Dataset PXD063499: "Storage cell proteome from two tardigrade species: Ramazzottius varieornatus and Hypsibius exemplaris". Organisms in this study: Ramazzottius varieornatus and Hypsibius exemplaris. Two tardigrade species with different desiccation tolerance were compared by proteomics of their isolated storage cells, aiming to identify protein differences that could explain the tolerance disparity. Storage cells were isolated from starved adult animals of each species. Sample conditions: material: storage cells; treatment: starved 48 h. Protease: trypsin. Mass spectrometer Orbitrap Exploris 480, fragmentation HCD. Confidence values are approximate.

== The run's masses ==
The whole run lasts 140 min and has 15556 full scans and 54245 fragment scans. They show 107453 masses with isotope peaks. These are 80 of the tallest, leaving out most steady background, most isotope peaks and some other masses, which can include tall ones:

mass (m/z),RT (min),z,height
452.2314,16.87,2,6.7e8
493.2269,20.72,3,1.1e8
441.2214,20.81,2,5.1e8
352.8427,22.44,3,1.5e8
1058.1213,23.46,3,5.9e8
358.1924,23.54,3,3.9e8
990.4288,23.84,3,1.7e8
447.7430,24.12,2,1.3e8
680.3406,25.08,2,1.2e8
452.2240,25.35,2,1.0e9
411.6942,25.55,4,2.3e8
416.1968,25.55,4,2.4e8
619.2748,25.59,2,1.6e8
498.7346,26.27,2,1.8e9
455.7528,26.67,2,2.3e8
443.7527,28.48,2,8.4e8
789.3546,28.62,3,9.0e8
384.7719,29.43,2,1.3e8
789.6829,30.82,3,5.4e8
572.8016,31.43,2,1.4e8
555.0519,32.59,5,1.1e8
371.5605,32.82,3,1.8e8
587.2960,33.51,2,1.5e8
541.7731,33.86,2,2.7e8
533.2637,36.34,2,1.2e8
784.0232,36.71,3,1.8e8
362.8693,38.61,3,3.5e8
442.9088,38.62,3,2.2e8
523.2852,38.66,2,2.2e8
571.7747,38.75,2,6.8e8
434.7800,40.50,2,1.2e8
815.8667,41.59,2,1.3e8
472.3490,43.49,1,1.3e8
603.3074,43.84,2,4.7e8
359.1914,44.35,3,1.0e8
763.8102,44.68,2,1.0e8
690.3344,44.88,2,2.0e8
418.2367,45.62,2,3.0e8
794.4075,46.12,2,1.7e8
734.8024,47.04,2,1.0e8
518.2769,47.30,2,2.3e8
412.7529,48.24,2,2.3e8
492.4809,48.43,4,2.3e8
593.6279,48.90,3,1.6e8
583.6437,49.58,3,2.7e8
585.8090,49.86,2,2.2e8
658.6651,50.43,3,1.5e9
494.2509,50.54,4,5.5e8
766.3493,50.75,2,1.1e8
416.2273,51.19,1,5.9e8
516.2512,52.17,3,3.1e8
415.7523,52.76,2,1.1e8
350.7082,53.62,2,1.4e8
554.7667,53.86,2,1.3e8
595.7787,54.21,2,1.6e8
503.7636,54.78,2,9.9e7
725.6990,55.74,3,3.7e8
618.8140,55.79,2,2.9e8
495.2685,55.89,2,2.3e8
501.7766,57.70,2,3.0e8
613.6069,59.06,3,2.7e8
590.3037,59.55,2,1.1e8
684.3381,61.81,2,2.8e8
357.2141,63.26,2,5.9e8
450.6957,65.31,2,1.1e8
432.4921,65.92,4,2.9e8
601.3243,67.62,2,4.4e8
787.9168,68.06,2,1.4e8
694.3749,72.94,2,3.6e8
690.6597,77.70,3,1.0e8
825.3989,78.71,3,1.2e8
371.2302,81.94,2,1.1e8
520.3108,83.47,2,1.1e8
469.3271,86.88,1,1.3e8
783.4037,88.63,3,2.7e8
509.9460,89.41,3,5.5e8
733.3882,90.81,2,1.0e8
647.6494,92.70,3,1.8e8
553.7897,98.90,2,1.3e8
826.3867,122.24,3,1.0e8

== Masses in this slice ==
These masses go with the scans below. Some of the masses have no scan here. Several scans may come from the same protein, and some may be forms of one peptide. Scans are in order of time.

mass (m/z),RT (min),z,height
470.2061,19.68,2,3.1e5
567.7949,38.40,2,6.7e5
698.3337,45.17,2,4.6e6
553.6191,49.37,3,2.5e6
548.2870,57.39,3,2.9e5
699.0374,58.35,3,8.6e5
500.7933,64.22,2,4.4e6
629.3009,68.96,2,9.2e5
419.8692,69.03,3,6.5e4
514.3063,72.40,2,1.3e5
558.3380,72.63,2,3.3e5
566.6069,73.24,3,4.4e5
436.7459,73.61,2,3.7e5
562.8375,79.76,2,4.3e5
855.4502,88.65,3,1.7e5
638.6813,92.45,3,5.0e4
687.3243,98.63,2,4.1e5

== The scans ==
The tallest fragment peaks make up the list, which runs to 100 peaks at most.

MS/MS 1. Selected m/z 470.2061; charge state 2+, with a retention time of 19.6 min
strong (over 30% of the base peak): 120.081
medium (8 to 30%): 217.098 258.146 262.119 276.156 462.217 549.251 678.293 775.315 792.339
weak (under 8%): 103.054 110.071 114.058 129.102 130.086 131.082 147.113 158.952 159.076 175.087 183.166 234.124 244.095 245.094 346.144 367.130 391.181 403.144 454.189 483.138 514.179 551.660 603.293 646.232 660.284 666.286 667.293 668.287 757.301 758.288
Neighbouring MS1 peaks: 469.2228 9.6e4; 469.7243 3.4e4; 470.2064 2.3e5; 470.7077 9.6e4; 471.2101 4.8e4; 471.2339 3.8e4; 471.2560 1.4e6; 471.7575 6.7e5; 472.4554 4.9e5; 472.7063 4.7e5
Fragment assignments: 120.081 = imm(F), 792.339 = y7, 678.293 = y6, 276.156 = y2, 549.251 = y5, 258.146 = y2-H2O, 262.119 = b2, 775.315 = y7-NH3, 462.217 = y4, 245.094 = b2-NH3, 147.113 = y1, 660.284 = y6-H2O, 129.102 = y1-H2O, 391.181 = y3, 234.124 = a2, 130.086 = y1-NH3, 244.095 = int. NE, 131.082 = int. SA-CO, 159.076 = int. SA, 403.144 = int. ESAD
Candidate peptides: {"FNESADEK": 0.99}
From: ATP synthase subunit alpha (RvY_01714-1, A0A1D1UHH3)

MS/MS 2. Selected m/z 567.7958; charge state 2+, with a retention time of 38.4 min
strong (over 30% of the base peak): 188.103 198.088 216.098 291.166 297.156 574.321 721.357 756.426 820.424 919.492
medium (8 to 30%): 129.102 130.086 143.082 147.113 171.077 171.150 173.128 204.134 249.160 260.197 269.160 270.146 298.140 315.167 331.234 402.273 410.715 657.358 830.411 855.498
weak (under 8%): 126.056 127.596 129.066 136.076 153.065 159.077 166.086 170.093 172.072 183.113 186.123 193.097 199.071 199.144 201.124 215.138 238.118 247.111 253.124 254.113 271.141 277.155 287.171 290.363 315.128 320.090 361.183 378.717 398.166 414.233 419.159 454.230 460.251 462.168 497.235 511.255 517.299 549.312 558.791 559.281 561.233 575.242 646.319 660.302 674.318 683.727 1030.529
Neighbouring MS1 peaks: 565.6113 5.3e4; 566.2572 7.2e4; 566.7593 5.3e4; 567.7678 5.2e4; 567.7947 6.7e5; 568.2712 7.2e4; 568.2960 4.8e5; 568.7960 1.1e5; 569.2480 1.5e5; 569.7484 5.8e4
Fragment assignments: 820.424 = y8, 216.098 = b2, 721.357 = y7, 756.426 = y8-CH4SO, 198.088 = b2-H2O, 188.103 = a2, 919.492 = y9, 574.321 = y6, 297.156 = b3-H2O, 657.358 = y7-CH4SO, 855.498 = y9-CH4SO, 402.273 = y4, 315.167 = b3, 147.113 = y1, 143.082 = int. AA, 410.715 = y8++, 173.128 = int. TV-CO, 129.102 = y1-H2O, 331.234 = y3, 171.150 = int. VV-CO, 130.086 = y1-NH3, 298.140 = b3-NH3, 260.197 = y2, 287.171 = a3, 183.113 = int. TV-H2O, 201.124 = int. TV, 320.090 = int. M(+15.99)GD, 414.233 = b4, 199.144 = int. VV, 559.281 = p-NH3++, 315.128 = int. GDAA, 247.111 = int. VM(+15.99), 199.071 = b2-NH3, 558.791 = p-H2O++, 419.159 = int. VM(+15.99)GD, 517.299 = y5, 378.717 = y8-CH4SO++, 361.183 = y7++, 460.251 = y9++
Candidate peptides: {"NTVVM(+15.99)GDAALK": 0.99}
From: Thiolase N-terminal domain-containing protein (RvY_15410-1, A0A1D1VUU0)

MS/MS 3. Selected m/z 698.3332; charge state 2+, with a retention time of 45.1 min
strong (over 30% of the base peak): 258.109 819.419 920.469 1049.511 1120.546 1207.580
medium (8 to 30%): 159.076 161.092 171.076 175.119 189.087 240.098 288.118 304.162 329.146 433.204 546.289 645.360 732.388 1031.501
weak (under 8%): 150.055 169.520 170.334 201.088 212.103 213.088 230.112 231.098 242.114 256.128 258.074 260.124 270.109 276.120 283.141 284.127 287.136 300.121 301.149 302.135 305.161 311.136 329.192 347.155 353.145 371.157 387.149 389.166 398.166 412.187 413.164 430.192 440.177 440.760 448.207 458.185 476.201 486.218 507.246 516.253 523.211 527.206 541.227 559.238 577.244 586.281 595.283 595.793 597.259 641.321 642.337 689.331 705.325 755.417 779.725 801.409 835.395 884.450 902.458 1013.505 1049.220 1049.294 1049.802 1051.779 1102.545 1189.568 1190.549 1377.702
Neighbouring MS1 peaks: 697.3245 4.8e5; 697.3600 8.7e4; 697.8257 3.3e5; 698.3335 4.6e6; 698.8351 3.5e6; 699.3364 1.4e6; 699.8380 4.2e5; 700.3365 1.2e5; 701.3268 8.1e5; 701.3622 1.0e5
Fragment assignments: 920.469 = y8, 1049.511 = y9, 819.419 = y7, 1207.580 = y11, 258.109 = b3-H2O, 1120.546 = y10, 732.388 = y6, 171.076 = b2-H2O, 546.289 = y4, 189.087 = b2, 329.146 = b4-H2O, 304.162 = y2, 161.092 = a2, 159.076 = int. SA, 1031.501 = y9-H2O, 433.204 = y3, 288.118 = int. SAE, 175.119 = y1, 645.360 = y5, 458.185 = b5-H2O, 276.120 = b3, 595.283 = y11-H2O++, 1189.568 = y11-H2O, 201.088 = int. AE, 347.155 = b4, 213.088 = int. ET-H2O, 1102.545 = y10-H2O, 389.166 = int. TSAE, 902.458 = y8-H2O, 476.201 = b5, 270.109 = int. SAE-H2O, 559.238 = b6-H2O, 242.114 = int. TSA-H2O, 231.098 = int. ET, 689.331 = p-H2O++, 801.409 = y7-H2O, 577.244 = b6, 1190.549 = y11-NH3, 448.207 = a5, 516.253 = y9-H2O++, 302.135 = int. AET, 287.136 = y2-NH3, 260.124 = int. TSA, 284.127 = int. AET-H2O
Candidate peptides: {"STSAETSSVLEER": 0.99}
From: ATP synthase subunit alpha (RvY_01714-1, A0A1D1UHH3)

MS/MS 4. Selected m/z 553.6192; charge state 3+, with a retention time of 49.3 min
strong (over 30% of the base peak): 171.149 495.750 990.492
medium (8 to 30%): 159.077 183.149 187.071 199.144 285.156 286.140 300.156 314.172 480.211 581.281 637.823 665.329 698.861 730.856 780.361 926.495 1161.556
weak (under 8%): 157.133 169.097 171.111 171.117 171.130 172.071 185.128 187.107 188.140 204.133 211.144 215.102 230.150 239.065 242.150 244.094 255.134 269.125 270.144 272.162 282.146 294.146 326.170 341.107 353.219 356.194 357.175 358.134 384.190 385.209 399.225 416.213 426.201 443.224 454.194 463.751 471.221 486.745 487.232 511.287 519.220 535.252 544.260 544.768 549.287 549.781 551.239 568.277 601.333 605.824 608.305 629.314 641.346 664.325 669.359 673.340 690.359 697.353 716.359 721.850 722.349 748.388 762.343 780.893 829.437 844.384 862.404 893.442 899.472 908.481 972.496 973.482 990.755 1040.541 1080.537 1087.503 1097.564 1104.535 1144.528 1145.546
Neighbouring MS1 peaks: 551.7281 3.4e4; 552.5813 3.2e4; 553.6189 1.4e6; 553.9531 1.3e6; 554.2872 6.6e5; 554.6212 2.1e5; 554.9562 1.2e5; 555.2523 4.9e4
Fragment assignments: 171.149 = a2, 990.492 = y9, 495.750 = y9++, 199.144 = b2, 780.361 = y7, 926.495 = y9-CH4SO, 581.281 = y11++, 730.856 = y14++, 665.329 = y6, 314.172 = b3, 1161.556 = y11, 187.071 = int. DA, 637.823 = y12++, 286.140 = int. VDA, 480.211 = y4, 300.156 = int. DAL, 698.861 = y14-CH4SO++, 285.156 = int. LGN, 183.149 = int. PI-CO, 159.077 = int. DA-CO, 357.175 = int. DALG, 294.146 = y2, 673.340 = y13++, 716.359 = y7-CH4SO, 1144.528 = y11-NH3, 1097.564 = y11-CH4SO, 215.102 = int. VD, 326.170 = int. PID, 893.442 = y8, 157.133 = int. AL-CO, 463.751 = y9-CH4SO++, 549.287 = y11-CH4SO++, 385.209 = b4, 722.349 = y14-NH3++, 185.128 = int. AL, 511.287 = int. PIDGK, 399.225 = int. VDAL, 1104.535 = y10, 605.824 = y12-CH4SO++, 172.071 = int. GN, 608.305 = y5, 544.260 = y10-NH3++, 601.333 = y6-CH4SO, 641.346 = y13-CH4SO++, 356.194 = int. ALGN, 1040.541 = y10-CH4SO, 762.343 = y7-H2O, 416.213 = y4-CH4SO, 230.150 = y2-CH4SO, 1087.503 = y10-NH3, 721.850 = y14-H2O++, 211.144 = int. PI, 486.745 = y9-H2O++, 629.314 = y12-NH3++, 171.111 = int. LG, 269.125 = int. GNP, 829.437 = y8-CH4SO, 187.107 = int. VD-CO, 669.359 = b7, 487.232 = y9-NH3++, 242.150 = int. ALG
Candidate peptides: {"VVDALGNPIDGKGEM(+15.99)K": 0.99}
From: ATP synthase subunit alpha (RvY_01714-1, A0A1D1UHH3)

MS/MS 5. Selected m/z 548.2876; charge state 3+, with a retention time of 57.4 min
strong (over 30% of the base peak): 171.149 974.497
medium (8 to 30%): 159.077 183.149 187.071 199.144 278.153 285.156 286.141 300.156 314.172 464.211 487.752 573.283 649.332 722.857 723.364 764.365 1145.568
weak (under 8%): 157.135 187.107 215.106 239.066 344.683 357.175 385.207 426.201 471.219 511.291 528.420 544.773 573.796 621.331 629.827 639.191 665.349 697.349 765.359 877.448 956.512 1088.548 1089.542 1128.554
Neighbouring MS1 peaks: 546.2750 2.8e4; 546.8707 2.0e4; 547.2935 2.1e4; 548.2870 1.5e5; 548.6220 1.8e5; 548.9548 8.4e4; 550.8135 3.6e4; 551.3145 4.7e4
Against scan 4, this peptide measures about 15.99 Da lighter. The peaks in common include scan 4's b2, b3 and b4. Moved by the same mass: scan 4's y2 to 278.153, y4 to 464.211, y6 to 649.332, y7 to 764.365, y8 to 877.448.
Fragment assignments: 171.149 = a2, 974.497 = y9, 199.144 = b2, 764.365 = y7, 487.752 = y9++, 187.071 = int. DA, 723.364 = y14++ isotope, 649.332 = y6, 286.141 = int. VDA, 1145.568 = y11, 314.172 = b3, 722.857 = y14++, 573.283 = y11++, 300.156 = int. DAL, 278.153 = y2, 285.156 = int. LGN, 159.077 = int. DA-CO, 464.211 = y4, 629.827 = y12++, 544.773 = y10++, 665.349 = y13++, 357.175 = int. DALG, 1089.542 = y10 isotope, 877.448 = y8, 1088.548 = y10, 385.207 = b4
Candidate peptides: {"VVDALGNPIDGKGEMK": 0.99}
From: ATP synthase subunit alpha (RvY_01714-1, A0A1D1UHH3)

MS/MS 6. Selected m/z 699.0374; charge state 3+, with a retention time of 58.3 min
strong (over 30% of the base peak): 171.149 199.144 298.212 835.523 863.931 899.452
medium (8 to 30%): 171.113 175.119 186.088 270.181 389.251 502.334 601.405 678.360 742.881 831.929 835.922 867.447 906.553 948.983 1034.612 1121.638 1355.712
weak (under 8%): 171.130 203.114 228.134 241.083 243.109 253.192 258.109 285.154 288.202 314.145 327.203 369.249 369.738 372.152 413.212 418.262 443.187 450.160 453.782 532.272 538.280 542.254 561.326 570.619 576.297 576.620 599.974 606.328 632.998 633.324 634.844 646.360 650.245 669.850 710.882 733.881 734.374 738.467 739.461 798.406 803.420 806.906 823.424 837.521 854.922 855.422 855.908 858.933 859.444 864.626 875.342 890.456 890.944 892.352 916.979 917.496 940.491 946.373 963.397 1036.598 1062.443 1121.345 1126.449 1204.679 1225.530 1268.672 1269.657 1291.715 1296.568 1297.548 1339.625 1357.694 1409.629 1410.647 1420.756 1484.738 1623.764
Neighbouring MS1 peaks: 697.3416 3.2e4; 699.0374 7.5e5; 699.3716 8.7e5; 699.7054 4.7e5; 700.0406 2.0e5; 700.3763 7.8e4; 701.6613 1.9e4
Fragment assignments: 199.144 = b2, 171.149 = a2, 835.523 = y7, 863.931 = y16++, 899.452 = y17++, 298.212 = b3, 906.553 = y8, 389.251 = y3, 502.334 = y4, 1121.638 = y10, 742.881 = y13++, 948.983 = y18++, 678.360 = y12++, 175.119 = y1, 171.113 = int. VA, 831.929 = y16-CH4SO++, 601.405 = y5, 1355.712 = y12, 1034.612 = y9, 867.447 = y17-CH4SO++, 186.088 = int. GQ, 270.181 = int. VVA, 561.326 = y10++, 243.109 = int. GGQ, 634.844 = y11++, 734.374 = y13-NH3++, 314.145 = int. AGGQ, 1268.672 = y11, 855.422 = y16-NH3++, 418.262 = y7++, 733.881 = y13-H2O++, 916.979 = y18-CH4SO++, 453.782 = y8++, 228.134 = int. VAG, 798.406 = y14-NH3++, 890.944 = y17-NH3++, 1291.715 = y12-CH4SO, 369.249 = b4, 327.203 = int. VVAG, 738.467 = y6, 710.882 = y13-CH4SO++, 806.906 = y14++, 1204.679 = y11-CH4SO, 646.360 = y12-CH4SO++, 1420.756 = y13-CH4SO, 288.202 = y2, 669.850 = y12-NH3++, 372.152 = int. GGQE, 258.109 = int. QE, 890.456 = y17-H2O++, 369.738 = y6++, 1484.738 = y13, 854.922 = y16-H2O++, 1339.625 = b14-H2O, 285.154 = int. VAGG
Candidate peptides: {"VVVAGGQESM(+15.99)SQAPHVITLR": 0.99}
From: Thiolase N-terminal domain-containing protein (RvY_15410-1, A0A1D1VUU0)

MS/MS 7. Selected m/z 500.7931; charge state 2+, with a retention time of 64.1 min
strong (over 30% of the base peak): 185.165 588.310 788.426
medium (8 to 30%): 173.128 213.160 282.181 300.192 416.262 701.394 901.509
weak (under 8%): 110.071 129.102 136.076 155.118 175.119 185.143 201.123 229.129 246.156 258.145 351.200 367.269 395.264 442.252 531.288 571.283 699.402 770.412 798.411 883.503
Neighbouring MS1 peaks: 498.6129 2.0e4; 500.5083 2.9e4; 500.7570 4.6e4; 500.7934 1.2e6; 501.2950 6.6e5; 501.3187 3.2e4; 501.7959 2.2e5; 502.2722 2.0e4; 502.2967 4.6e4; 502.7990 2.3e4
Fragment assignments: 788.426 = y8, 185.165 = a2, 588.310 = y6, 213.160 = b2, 416.262 = y4, 701.394 = y7, 173.128 = int. LS-CO, 282.181 = b3-H2O, 901.509 = y9, 300.192 = b3, 201.123 = int. LS, 531.288 = y5, 175.119 = y1, 770.412 = y8-H2O, 571.283 = y6-NH3, 442.252 = y9-H2O++, 246.156 = y2, 395.264 = b4-H2O, 229.129 = y2-NH3, 258.145 = int. SIG, 883.503 = y9-H2O, 351.200 = y7++
Candidate peptides: {"VLSIGDGIAR": 0.99}
From: ATP synthase subunit alpha (RvY_01714-1, A0A1D1UHH3)

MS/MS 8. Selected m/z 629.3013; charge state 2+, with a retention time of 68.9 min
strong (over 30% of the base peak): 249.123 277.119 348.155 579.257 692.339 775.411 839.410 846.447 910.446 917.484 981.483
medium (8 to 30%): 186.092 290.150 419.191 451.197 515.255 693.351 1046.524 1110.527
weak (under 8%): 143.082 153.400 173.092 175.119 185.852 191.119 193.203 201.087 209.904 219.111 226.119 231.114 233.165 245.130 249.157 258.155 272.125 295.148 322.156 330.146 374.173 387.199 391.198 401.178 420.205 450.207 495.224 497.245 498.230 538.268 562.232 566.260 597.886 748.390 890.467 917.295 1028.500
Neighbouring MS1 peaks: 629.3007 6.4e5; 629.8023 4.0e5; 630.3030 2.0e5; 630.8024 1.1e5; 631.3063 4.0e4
Fragment assignments: 277.119 = b2, 249.123 = a2, 917.484 = y8-CH4SO, 981.483 = y8, 348.155 = b3, 839.410 = y6, 775.411 = y6-CH4SO, 692.339 = y5, 846.447 = y7-CH4SO, 579.257 = y4, 910.446 = y7, 515.255 = y4-CH4SO, 451.197 = y3, 419.191 = b4, 1110.527 = y9, 1046.524 = y9-CH4SO, 290.150 = int. AAF, 322.156 = y2, 272.125 = int. EAA, 538.268 = a5, 175.119 = y1, 258.155 = y2-CH4SO, 391.198 = a4, 420.205 = y6++, 387.199 = y3-CH4SO, 330.146 = b3-H2O, 191.119 = int. AF-CO, 201.087 = int. EA, 143.082 = int. AA, 566.260 = b5, 173.092 = int. EA-CO, 401.178 = b4-H2O, 562.232 = y4-NH3, 219.111 = int. AF
Candidate peptides: {"FEAAFIQEM(+15.99)R": 0.99}
From: ATP synthase subunit alpha (RvY_01714-1, A0A1D1UHH3)

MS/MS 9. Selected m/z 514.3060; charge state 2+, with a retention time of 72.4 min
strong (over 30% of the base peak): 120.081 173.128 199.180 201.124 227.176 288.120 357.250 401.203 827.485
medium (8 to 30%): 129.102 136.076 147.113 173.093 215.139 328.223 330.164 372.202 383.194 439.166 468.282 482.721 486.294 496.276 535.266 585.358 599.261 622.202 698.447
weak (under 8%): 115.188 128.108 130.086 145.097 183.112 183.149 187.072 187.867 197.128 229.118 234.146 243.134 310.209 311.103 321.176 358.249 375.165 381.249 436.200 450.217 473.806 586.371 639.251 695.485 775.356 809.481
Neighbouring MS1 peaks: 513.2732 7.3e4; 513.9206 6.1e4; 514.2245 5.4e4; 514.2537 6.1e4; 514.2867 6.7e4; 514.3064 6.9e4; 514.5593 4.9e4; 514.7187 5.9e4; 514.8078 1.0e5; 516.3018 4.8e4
Fragment assignments: 173.128 = a2, 827.485 = y7, 357.250 = y3, 201.124 = b2, 698.447 = y6, 468.282 = y4-H2O, 147.113 = y1, 585.358 = y5, 129.102 = y1-H2O, 486.294 = y4, 330.164 = b3, 130.086 = y1-NH3, 809.481 = y7-H2O, 183.112 = b2-H2O
Candidate peptides: {"SLEIVEPLK": 0.98}
From: Macro domain-containing protein (RvY_09132, A0A1D1VCW0)

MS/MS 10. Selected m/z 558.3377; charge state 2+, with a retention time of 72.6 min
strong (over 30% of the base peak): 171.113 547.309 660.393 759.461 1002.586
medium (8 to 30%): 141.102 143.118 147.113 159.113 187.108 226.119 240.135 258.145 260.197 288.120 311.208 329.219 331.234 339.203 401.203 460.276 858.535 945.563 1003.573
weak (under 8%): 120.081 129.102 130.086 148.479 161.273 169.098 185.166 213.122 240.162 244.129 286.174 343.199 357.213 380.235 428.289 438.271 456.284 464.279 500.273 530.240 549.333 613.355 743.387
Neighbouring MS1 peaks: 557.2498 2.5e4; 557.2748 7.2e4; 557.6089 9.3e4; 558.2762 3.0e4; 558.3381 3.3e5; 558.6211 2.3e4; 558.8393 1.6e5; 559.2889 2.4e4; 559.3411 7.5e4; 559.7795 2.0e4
Fragment assignments: 759.461 = y7, 660.393 = y6, 1002.586 = y10, 547.309 = y5, 171.113 = b2, 258.145 = b3, 945.563 = y9, 159.113 = int. SV-CO, 240.135 = b3-H2O, 858.535 = y8, 339.203 = b4-H2O, 260.197 = y2, 331.234 = y3, 329.219 = a4, 187.108 = int. SV, 288.120 = int. SEA, 460.276 = y4, 401.203 = int. ISEA, 143.118 = a2, 147.113 = y1, 226.119 = int. GSV-H2O, 286.174 = int. SVV, 428.289 = a5, 343.199 = int. GSVV, 244.129 = int. GSV, 438.271 = b5-H2O, 129.102 = y1-H2O, 357.213 = b4, 456.284 = b5, 130.086 = y1-NH3, 549.333 = p-H2O++, 380.235 = y7++, 169.098 = int. SV-H2O, 464.279 = y9-H2O++
Candidate peptides: {"LGSVVISEALK": 0.99}
From: Thiolase N-terminal domain-containing protein (RvY_15410-1, A0A1D1VUU0)

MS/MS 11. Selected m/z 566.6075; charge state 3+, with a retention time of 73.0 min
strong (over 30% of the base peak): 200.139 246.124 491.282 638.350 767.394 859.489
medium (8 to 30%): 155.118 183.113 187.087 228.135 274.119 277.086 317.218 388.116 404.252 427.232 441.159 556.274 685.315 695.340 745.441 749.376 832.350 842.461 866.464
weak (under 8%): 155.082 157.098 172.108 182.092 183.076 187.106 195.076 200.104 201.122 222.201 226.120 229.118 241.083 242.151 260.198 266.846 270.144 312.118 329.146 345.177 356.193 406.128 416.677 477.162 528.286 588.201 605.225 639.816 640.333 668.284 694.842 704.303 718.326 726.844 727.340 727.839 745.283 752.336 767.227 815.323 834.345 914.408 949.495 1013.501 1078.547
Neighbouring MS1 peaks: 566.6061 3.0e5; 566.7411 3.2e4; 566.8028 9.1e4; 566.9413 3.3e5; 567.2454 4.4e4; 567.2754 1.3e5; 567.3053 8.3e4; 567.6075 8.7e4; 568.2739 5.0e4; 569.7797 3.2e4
Fragment assignments: 200.139 = a2, 767.394 = y7, 638.350 = y6, 491.282 = y5, 866.464 = y8, 228.135 = b2, 749.376 = y7-H2O, 404.252 = y4, 685.315 = b6, 427.232 = b4, 277.086 = int. EM(+15.99), 832.350 = b7, 388.116 = int. EEM(+15.99)-H2O, 556.274 = b5, 317.218 = y3, 356.193 = b3, 260.198 = y2, 172.108 = int. QA-CO, 727.839 = y13-NH3++ isotope, 329.146 = int. QAE, 200.104 = int. QA, 949.495 = y9-CH4SO, 815.323 = b7-NH3, 229.118 = int. VE, 477.162 = int. AEEM(+15.99), 727.340 = y13-NH3++, 726.844 = y13-H2O++, 1078.547 = y10-CH4SO, 406.128 = int. EEM(+15.99), 345.177 = int. SSGL, 1013.501 = y9, 242.151 = int. IQ, 668.284 = b6-NH3, 201.122 = int. VE-CO
Candidate peptides: {"NIQAEEM(+15.99)VEFSSGLK": 0.99}
From: ATP synthase subunit alpha (RvY_01714-1, A0A1D1UHH3)

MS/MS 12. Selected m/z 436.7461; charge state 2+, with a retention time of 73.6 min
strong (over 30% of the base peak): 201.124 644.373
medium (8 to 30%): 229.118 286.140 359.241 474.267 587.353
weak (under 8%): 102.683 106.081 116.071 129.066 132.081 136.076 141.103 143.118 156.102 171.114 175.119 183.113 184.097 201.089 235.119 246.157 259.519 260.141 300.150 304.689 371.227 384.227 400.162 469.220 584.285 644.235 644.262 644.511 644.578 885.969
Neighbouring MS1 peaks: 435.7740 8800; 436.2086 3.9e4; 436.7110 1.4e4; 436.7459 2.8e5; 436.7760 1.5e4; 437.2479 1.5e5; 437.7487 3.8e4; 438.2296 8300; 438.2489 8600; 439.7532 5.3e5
Fragment assignments: 201.124 = a2, 644.373 = y6, 474.267 = y4, 229.118 = b2, 286.140 = b3, 359.241 = y3, 587.353 = y5, 175.119 = y1, 143.118 = int. LG-CO, 246.157 = y2, 171.114 = int. LG
Candidate peptides: {"DLGIDIAR": 0.99}
From: Thiolase N-terminal domain-containing protein (RvY_15410-1, A0A1D1VUU0)

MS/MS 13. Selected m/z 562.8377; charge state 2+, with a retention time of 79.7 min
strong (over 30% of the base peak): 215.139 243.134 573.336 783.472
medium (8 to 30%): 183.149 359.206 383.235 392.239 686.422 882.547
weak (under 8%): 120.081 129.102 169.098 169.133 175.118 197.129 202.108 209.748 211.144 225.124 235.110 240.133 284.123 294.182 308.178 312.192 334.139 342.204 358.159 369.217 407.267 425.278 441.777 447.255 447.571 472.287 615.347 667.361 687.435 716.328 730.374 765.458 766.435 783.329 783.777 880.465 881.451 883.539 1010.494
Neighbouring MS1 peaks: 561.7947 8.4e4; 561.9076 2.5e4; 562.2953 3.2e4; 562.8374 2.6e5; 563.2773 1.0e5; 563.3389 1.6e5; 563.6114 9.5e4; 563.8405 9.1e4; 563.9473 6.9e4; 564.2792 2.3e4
Fragment assignments: 783.472 = y7, 243.134 = b2, 215.139 = a2, 573.336 = y5, 392.239 = y7++, 183.149 = int. PL-CO, 686.422 = y6, 359.206 = y3, 383.235 = y7-H2O++, 882.547 = y8, 211.144 = int. PL, 472.287 = y4, 225.124 = b2-H2O, 197.129 = int. VP, 294.182 = int. PLT-H2O, 441.777 = y8++, 312.192 = int. PLT, 765.458 = y7-H2O, 425.278 = int. PLTI, 766.435 = y7-NH3, 342.204 = b3, 169.133 = int. VP-CO, 175.118 = y1
Candidate peptides: {"EIVPLTIPSR": 0.99}
From: Thiolase N-terminal domain-containing protein (RvY_15410-1, A0A1D1VUU0)

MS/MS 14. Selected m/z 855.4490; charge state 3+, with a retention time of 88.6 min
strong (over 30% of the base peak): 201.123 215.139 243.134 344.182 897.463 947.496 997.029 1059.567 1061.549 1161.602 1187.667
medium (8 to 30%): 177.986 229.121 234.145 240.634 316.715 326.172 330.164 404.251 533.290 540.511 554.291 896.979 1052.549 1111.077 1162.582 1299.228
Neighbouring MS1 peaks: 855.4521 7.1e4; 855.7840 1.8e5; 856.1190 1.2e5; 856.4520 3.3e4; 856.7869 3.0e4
Fragment assignments: 1059.567 = y10, 243.134 = b2, 1061.549 = y19++, 215.139 = a2, 1161.602 = y21++, 997.029 = y18++, 947.496 = y17++, 201.123 = int. TV, 1187.667 = y11, 344.182 = b3, 326.172 = b3-H2O, 1111.077 = y20++, 404.251 = y4, 330.164 = int. ETV, 234.145 = y2, 1052.549 = y19-H2O++, 533.290 = y5
Candidate peptides: {"IETVEVTTDEFIKPQTTVEGLSK": 0.99}
From: Thiolase N-terminal domain-containing protein (RvY_15410-1, A0A1D1VUU0)

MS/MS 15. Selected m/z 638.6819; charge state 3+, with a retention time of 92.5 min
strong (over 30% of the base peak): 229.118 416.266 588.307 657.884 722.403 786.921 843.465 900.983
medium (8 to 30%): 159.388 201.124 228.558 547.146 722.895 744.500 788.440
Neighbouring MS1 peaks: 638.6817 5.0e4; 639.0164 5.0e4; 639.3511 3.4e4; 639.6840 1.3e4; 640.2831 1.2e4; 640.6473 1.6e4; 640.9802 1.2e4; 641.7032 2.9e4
Relative to scan 7, the neutral mass is about 913.45 Da heavier. The peaks in common include scan 7's y4, y6 and y8.
Fragment assignments: 900.983 = y17++, 843.465 = y16++, 786.921 = y15++, 722.403 = y14++, 229.118 = b2, 588.307 = y6, 416.266 = y4, 657.884 = y13++, 201.124 = a2, 788.440 = y8
Candidate peptides: {"IDLEETGRVLSIGDGIAR": 0.90}
From: ATP synthase subunit alpha (RvY_01714-1, A0A1D1UHH3)

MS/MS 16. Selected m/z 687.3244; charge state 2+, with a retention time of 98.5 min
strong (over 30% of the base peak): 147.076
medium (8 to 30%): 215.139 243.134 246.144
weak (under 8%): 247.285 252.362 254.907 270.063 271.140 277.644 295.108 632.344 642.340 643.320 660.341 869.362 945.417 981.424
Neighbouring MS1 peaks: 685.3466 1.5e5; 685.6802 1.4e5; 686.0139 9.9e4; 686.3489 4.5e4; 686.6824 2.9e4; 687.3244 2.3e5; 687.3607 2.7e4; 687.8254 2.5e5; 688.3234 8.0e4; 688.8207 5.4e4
Fragment assignments: 147.076 = y1, 246.144 = y2, 215.139 = a2, 243.134 = b2, 271.140 = int. VGN
Candidate peptides: {"EIVGNFM(+15.99)SSFVQ": 0.90}
From: ATP synthase subunit alpha (RvY_01714-1, A0A1D1UHH3)

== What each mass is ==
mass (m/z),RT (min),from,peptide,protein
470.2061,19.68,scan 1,FNESADEK,ATP synthase subunit alpha (A0A1D1UHH3)
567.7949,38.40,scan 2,NTVVM(+15.99)GDAALK,Thiolase N-terminal domain-containing protein (A0A1D1VUU0)
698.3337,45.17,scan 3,STSAETSSVLEER,ATP synthase subunit alpha (A0A1D1UHH3)
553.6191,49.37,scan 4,VVDALGNPIDGKGEM(+15.99)K,ATP synthase subunit alpha (A0A1D1UHH3)
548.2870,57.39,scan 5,VVDALGNPIDGKGEMK,ATP synthase subunit alpha (A0A1D1UHH3)
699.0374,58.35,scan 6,VVVAGGQESM(+15.99)SQAPHVITLR,Thiolase N-terminal domain-containing protein (A0A1D1VUU0)
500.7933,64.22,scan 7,VLSIGDGIAR,ATP synthase subunit alpha (A0A1D1UHH3)
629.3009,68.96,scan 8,FEAAFIQEM(+15.99)R,ATP synthase subunit alpha (A0A1D1UHH3)
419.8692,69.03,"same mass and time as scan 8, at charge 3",FEAAFIQEM(+15.99)R,ATP synthase subunit alpha (A0A1D1UHH3)
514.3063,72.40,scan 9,SLEIVEPLK,Macro domain-containing protein (A0A1D1VCW0)
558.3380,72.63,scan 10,LGSVVISEALK,Thiolase N-terminal domain-containing protein (A0A1D1VUU0)
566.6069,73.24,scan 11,NIQAEEM(+15.99)VEFSSGLK,ATP synthase subunit alpha (A0A1D1UHH3)
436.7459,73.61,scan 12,DLGIDIAR,Thiolase N-terminal domain-containing protein (A0A1D1VUU0)
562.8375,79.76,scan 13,EIVPLTIPSR,Thiolase N-terminal domain-containing protein (A0A1D1VUU0)
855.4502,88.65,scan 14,IETVEVTTDEFIKPQTTVEGLSK,Thiolase N-terminal domain-containing protein (A0A1D1VUU0)
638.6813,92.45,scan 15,IDLEETGRVLSIGDGIAR,ATP synthase subunit alpha (A0A1D1UHH3)
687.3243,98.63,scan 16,EIVGNFM(+15.99)SSFVQ,ATP synthase subunit alpha (A0A1D1UHH3)

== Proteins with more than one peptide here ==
- Scans 1, 3, 4, 5, 7, 8, 11, 15 and 16: 8 peptides of ATP synthase subunit alpha (RvY_01714-1, A0A1D1UHH3). These scans cover residues 49-61, 69-86, 92-106, 153-168, 235-242, 510-519 and 545-556 of its 556 residues.
- Scans 2, 6, 10, 12, 13 and 14: 6 peptides of Thiolase N-terminal domain-containing protein (RvY_15410-1, A0A1D1VUU0). These scans cover residues 55-65, 135-165, 224-256 and 355-362 of its 418 residues.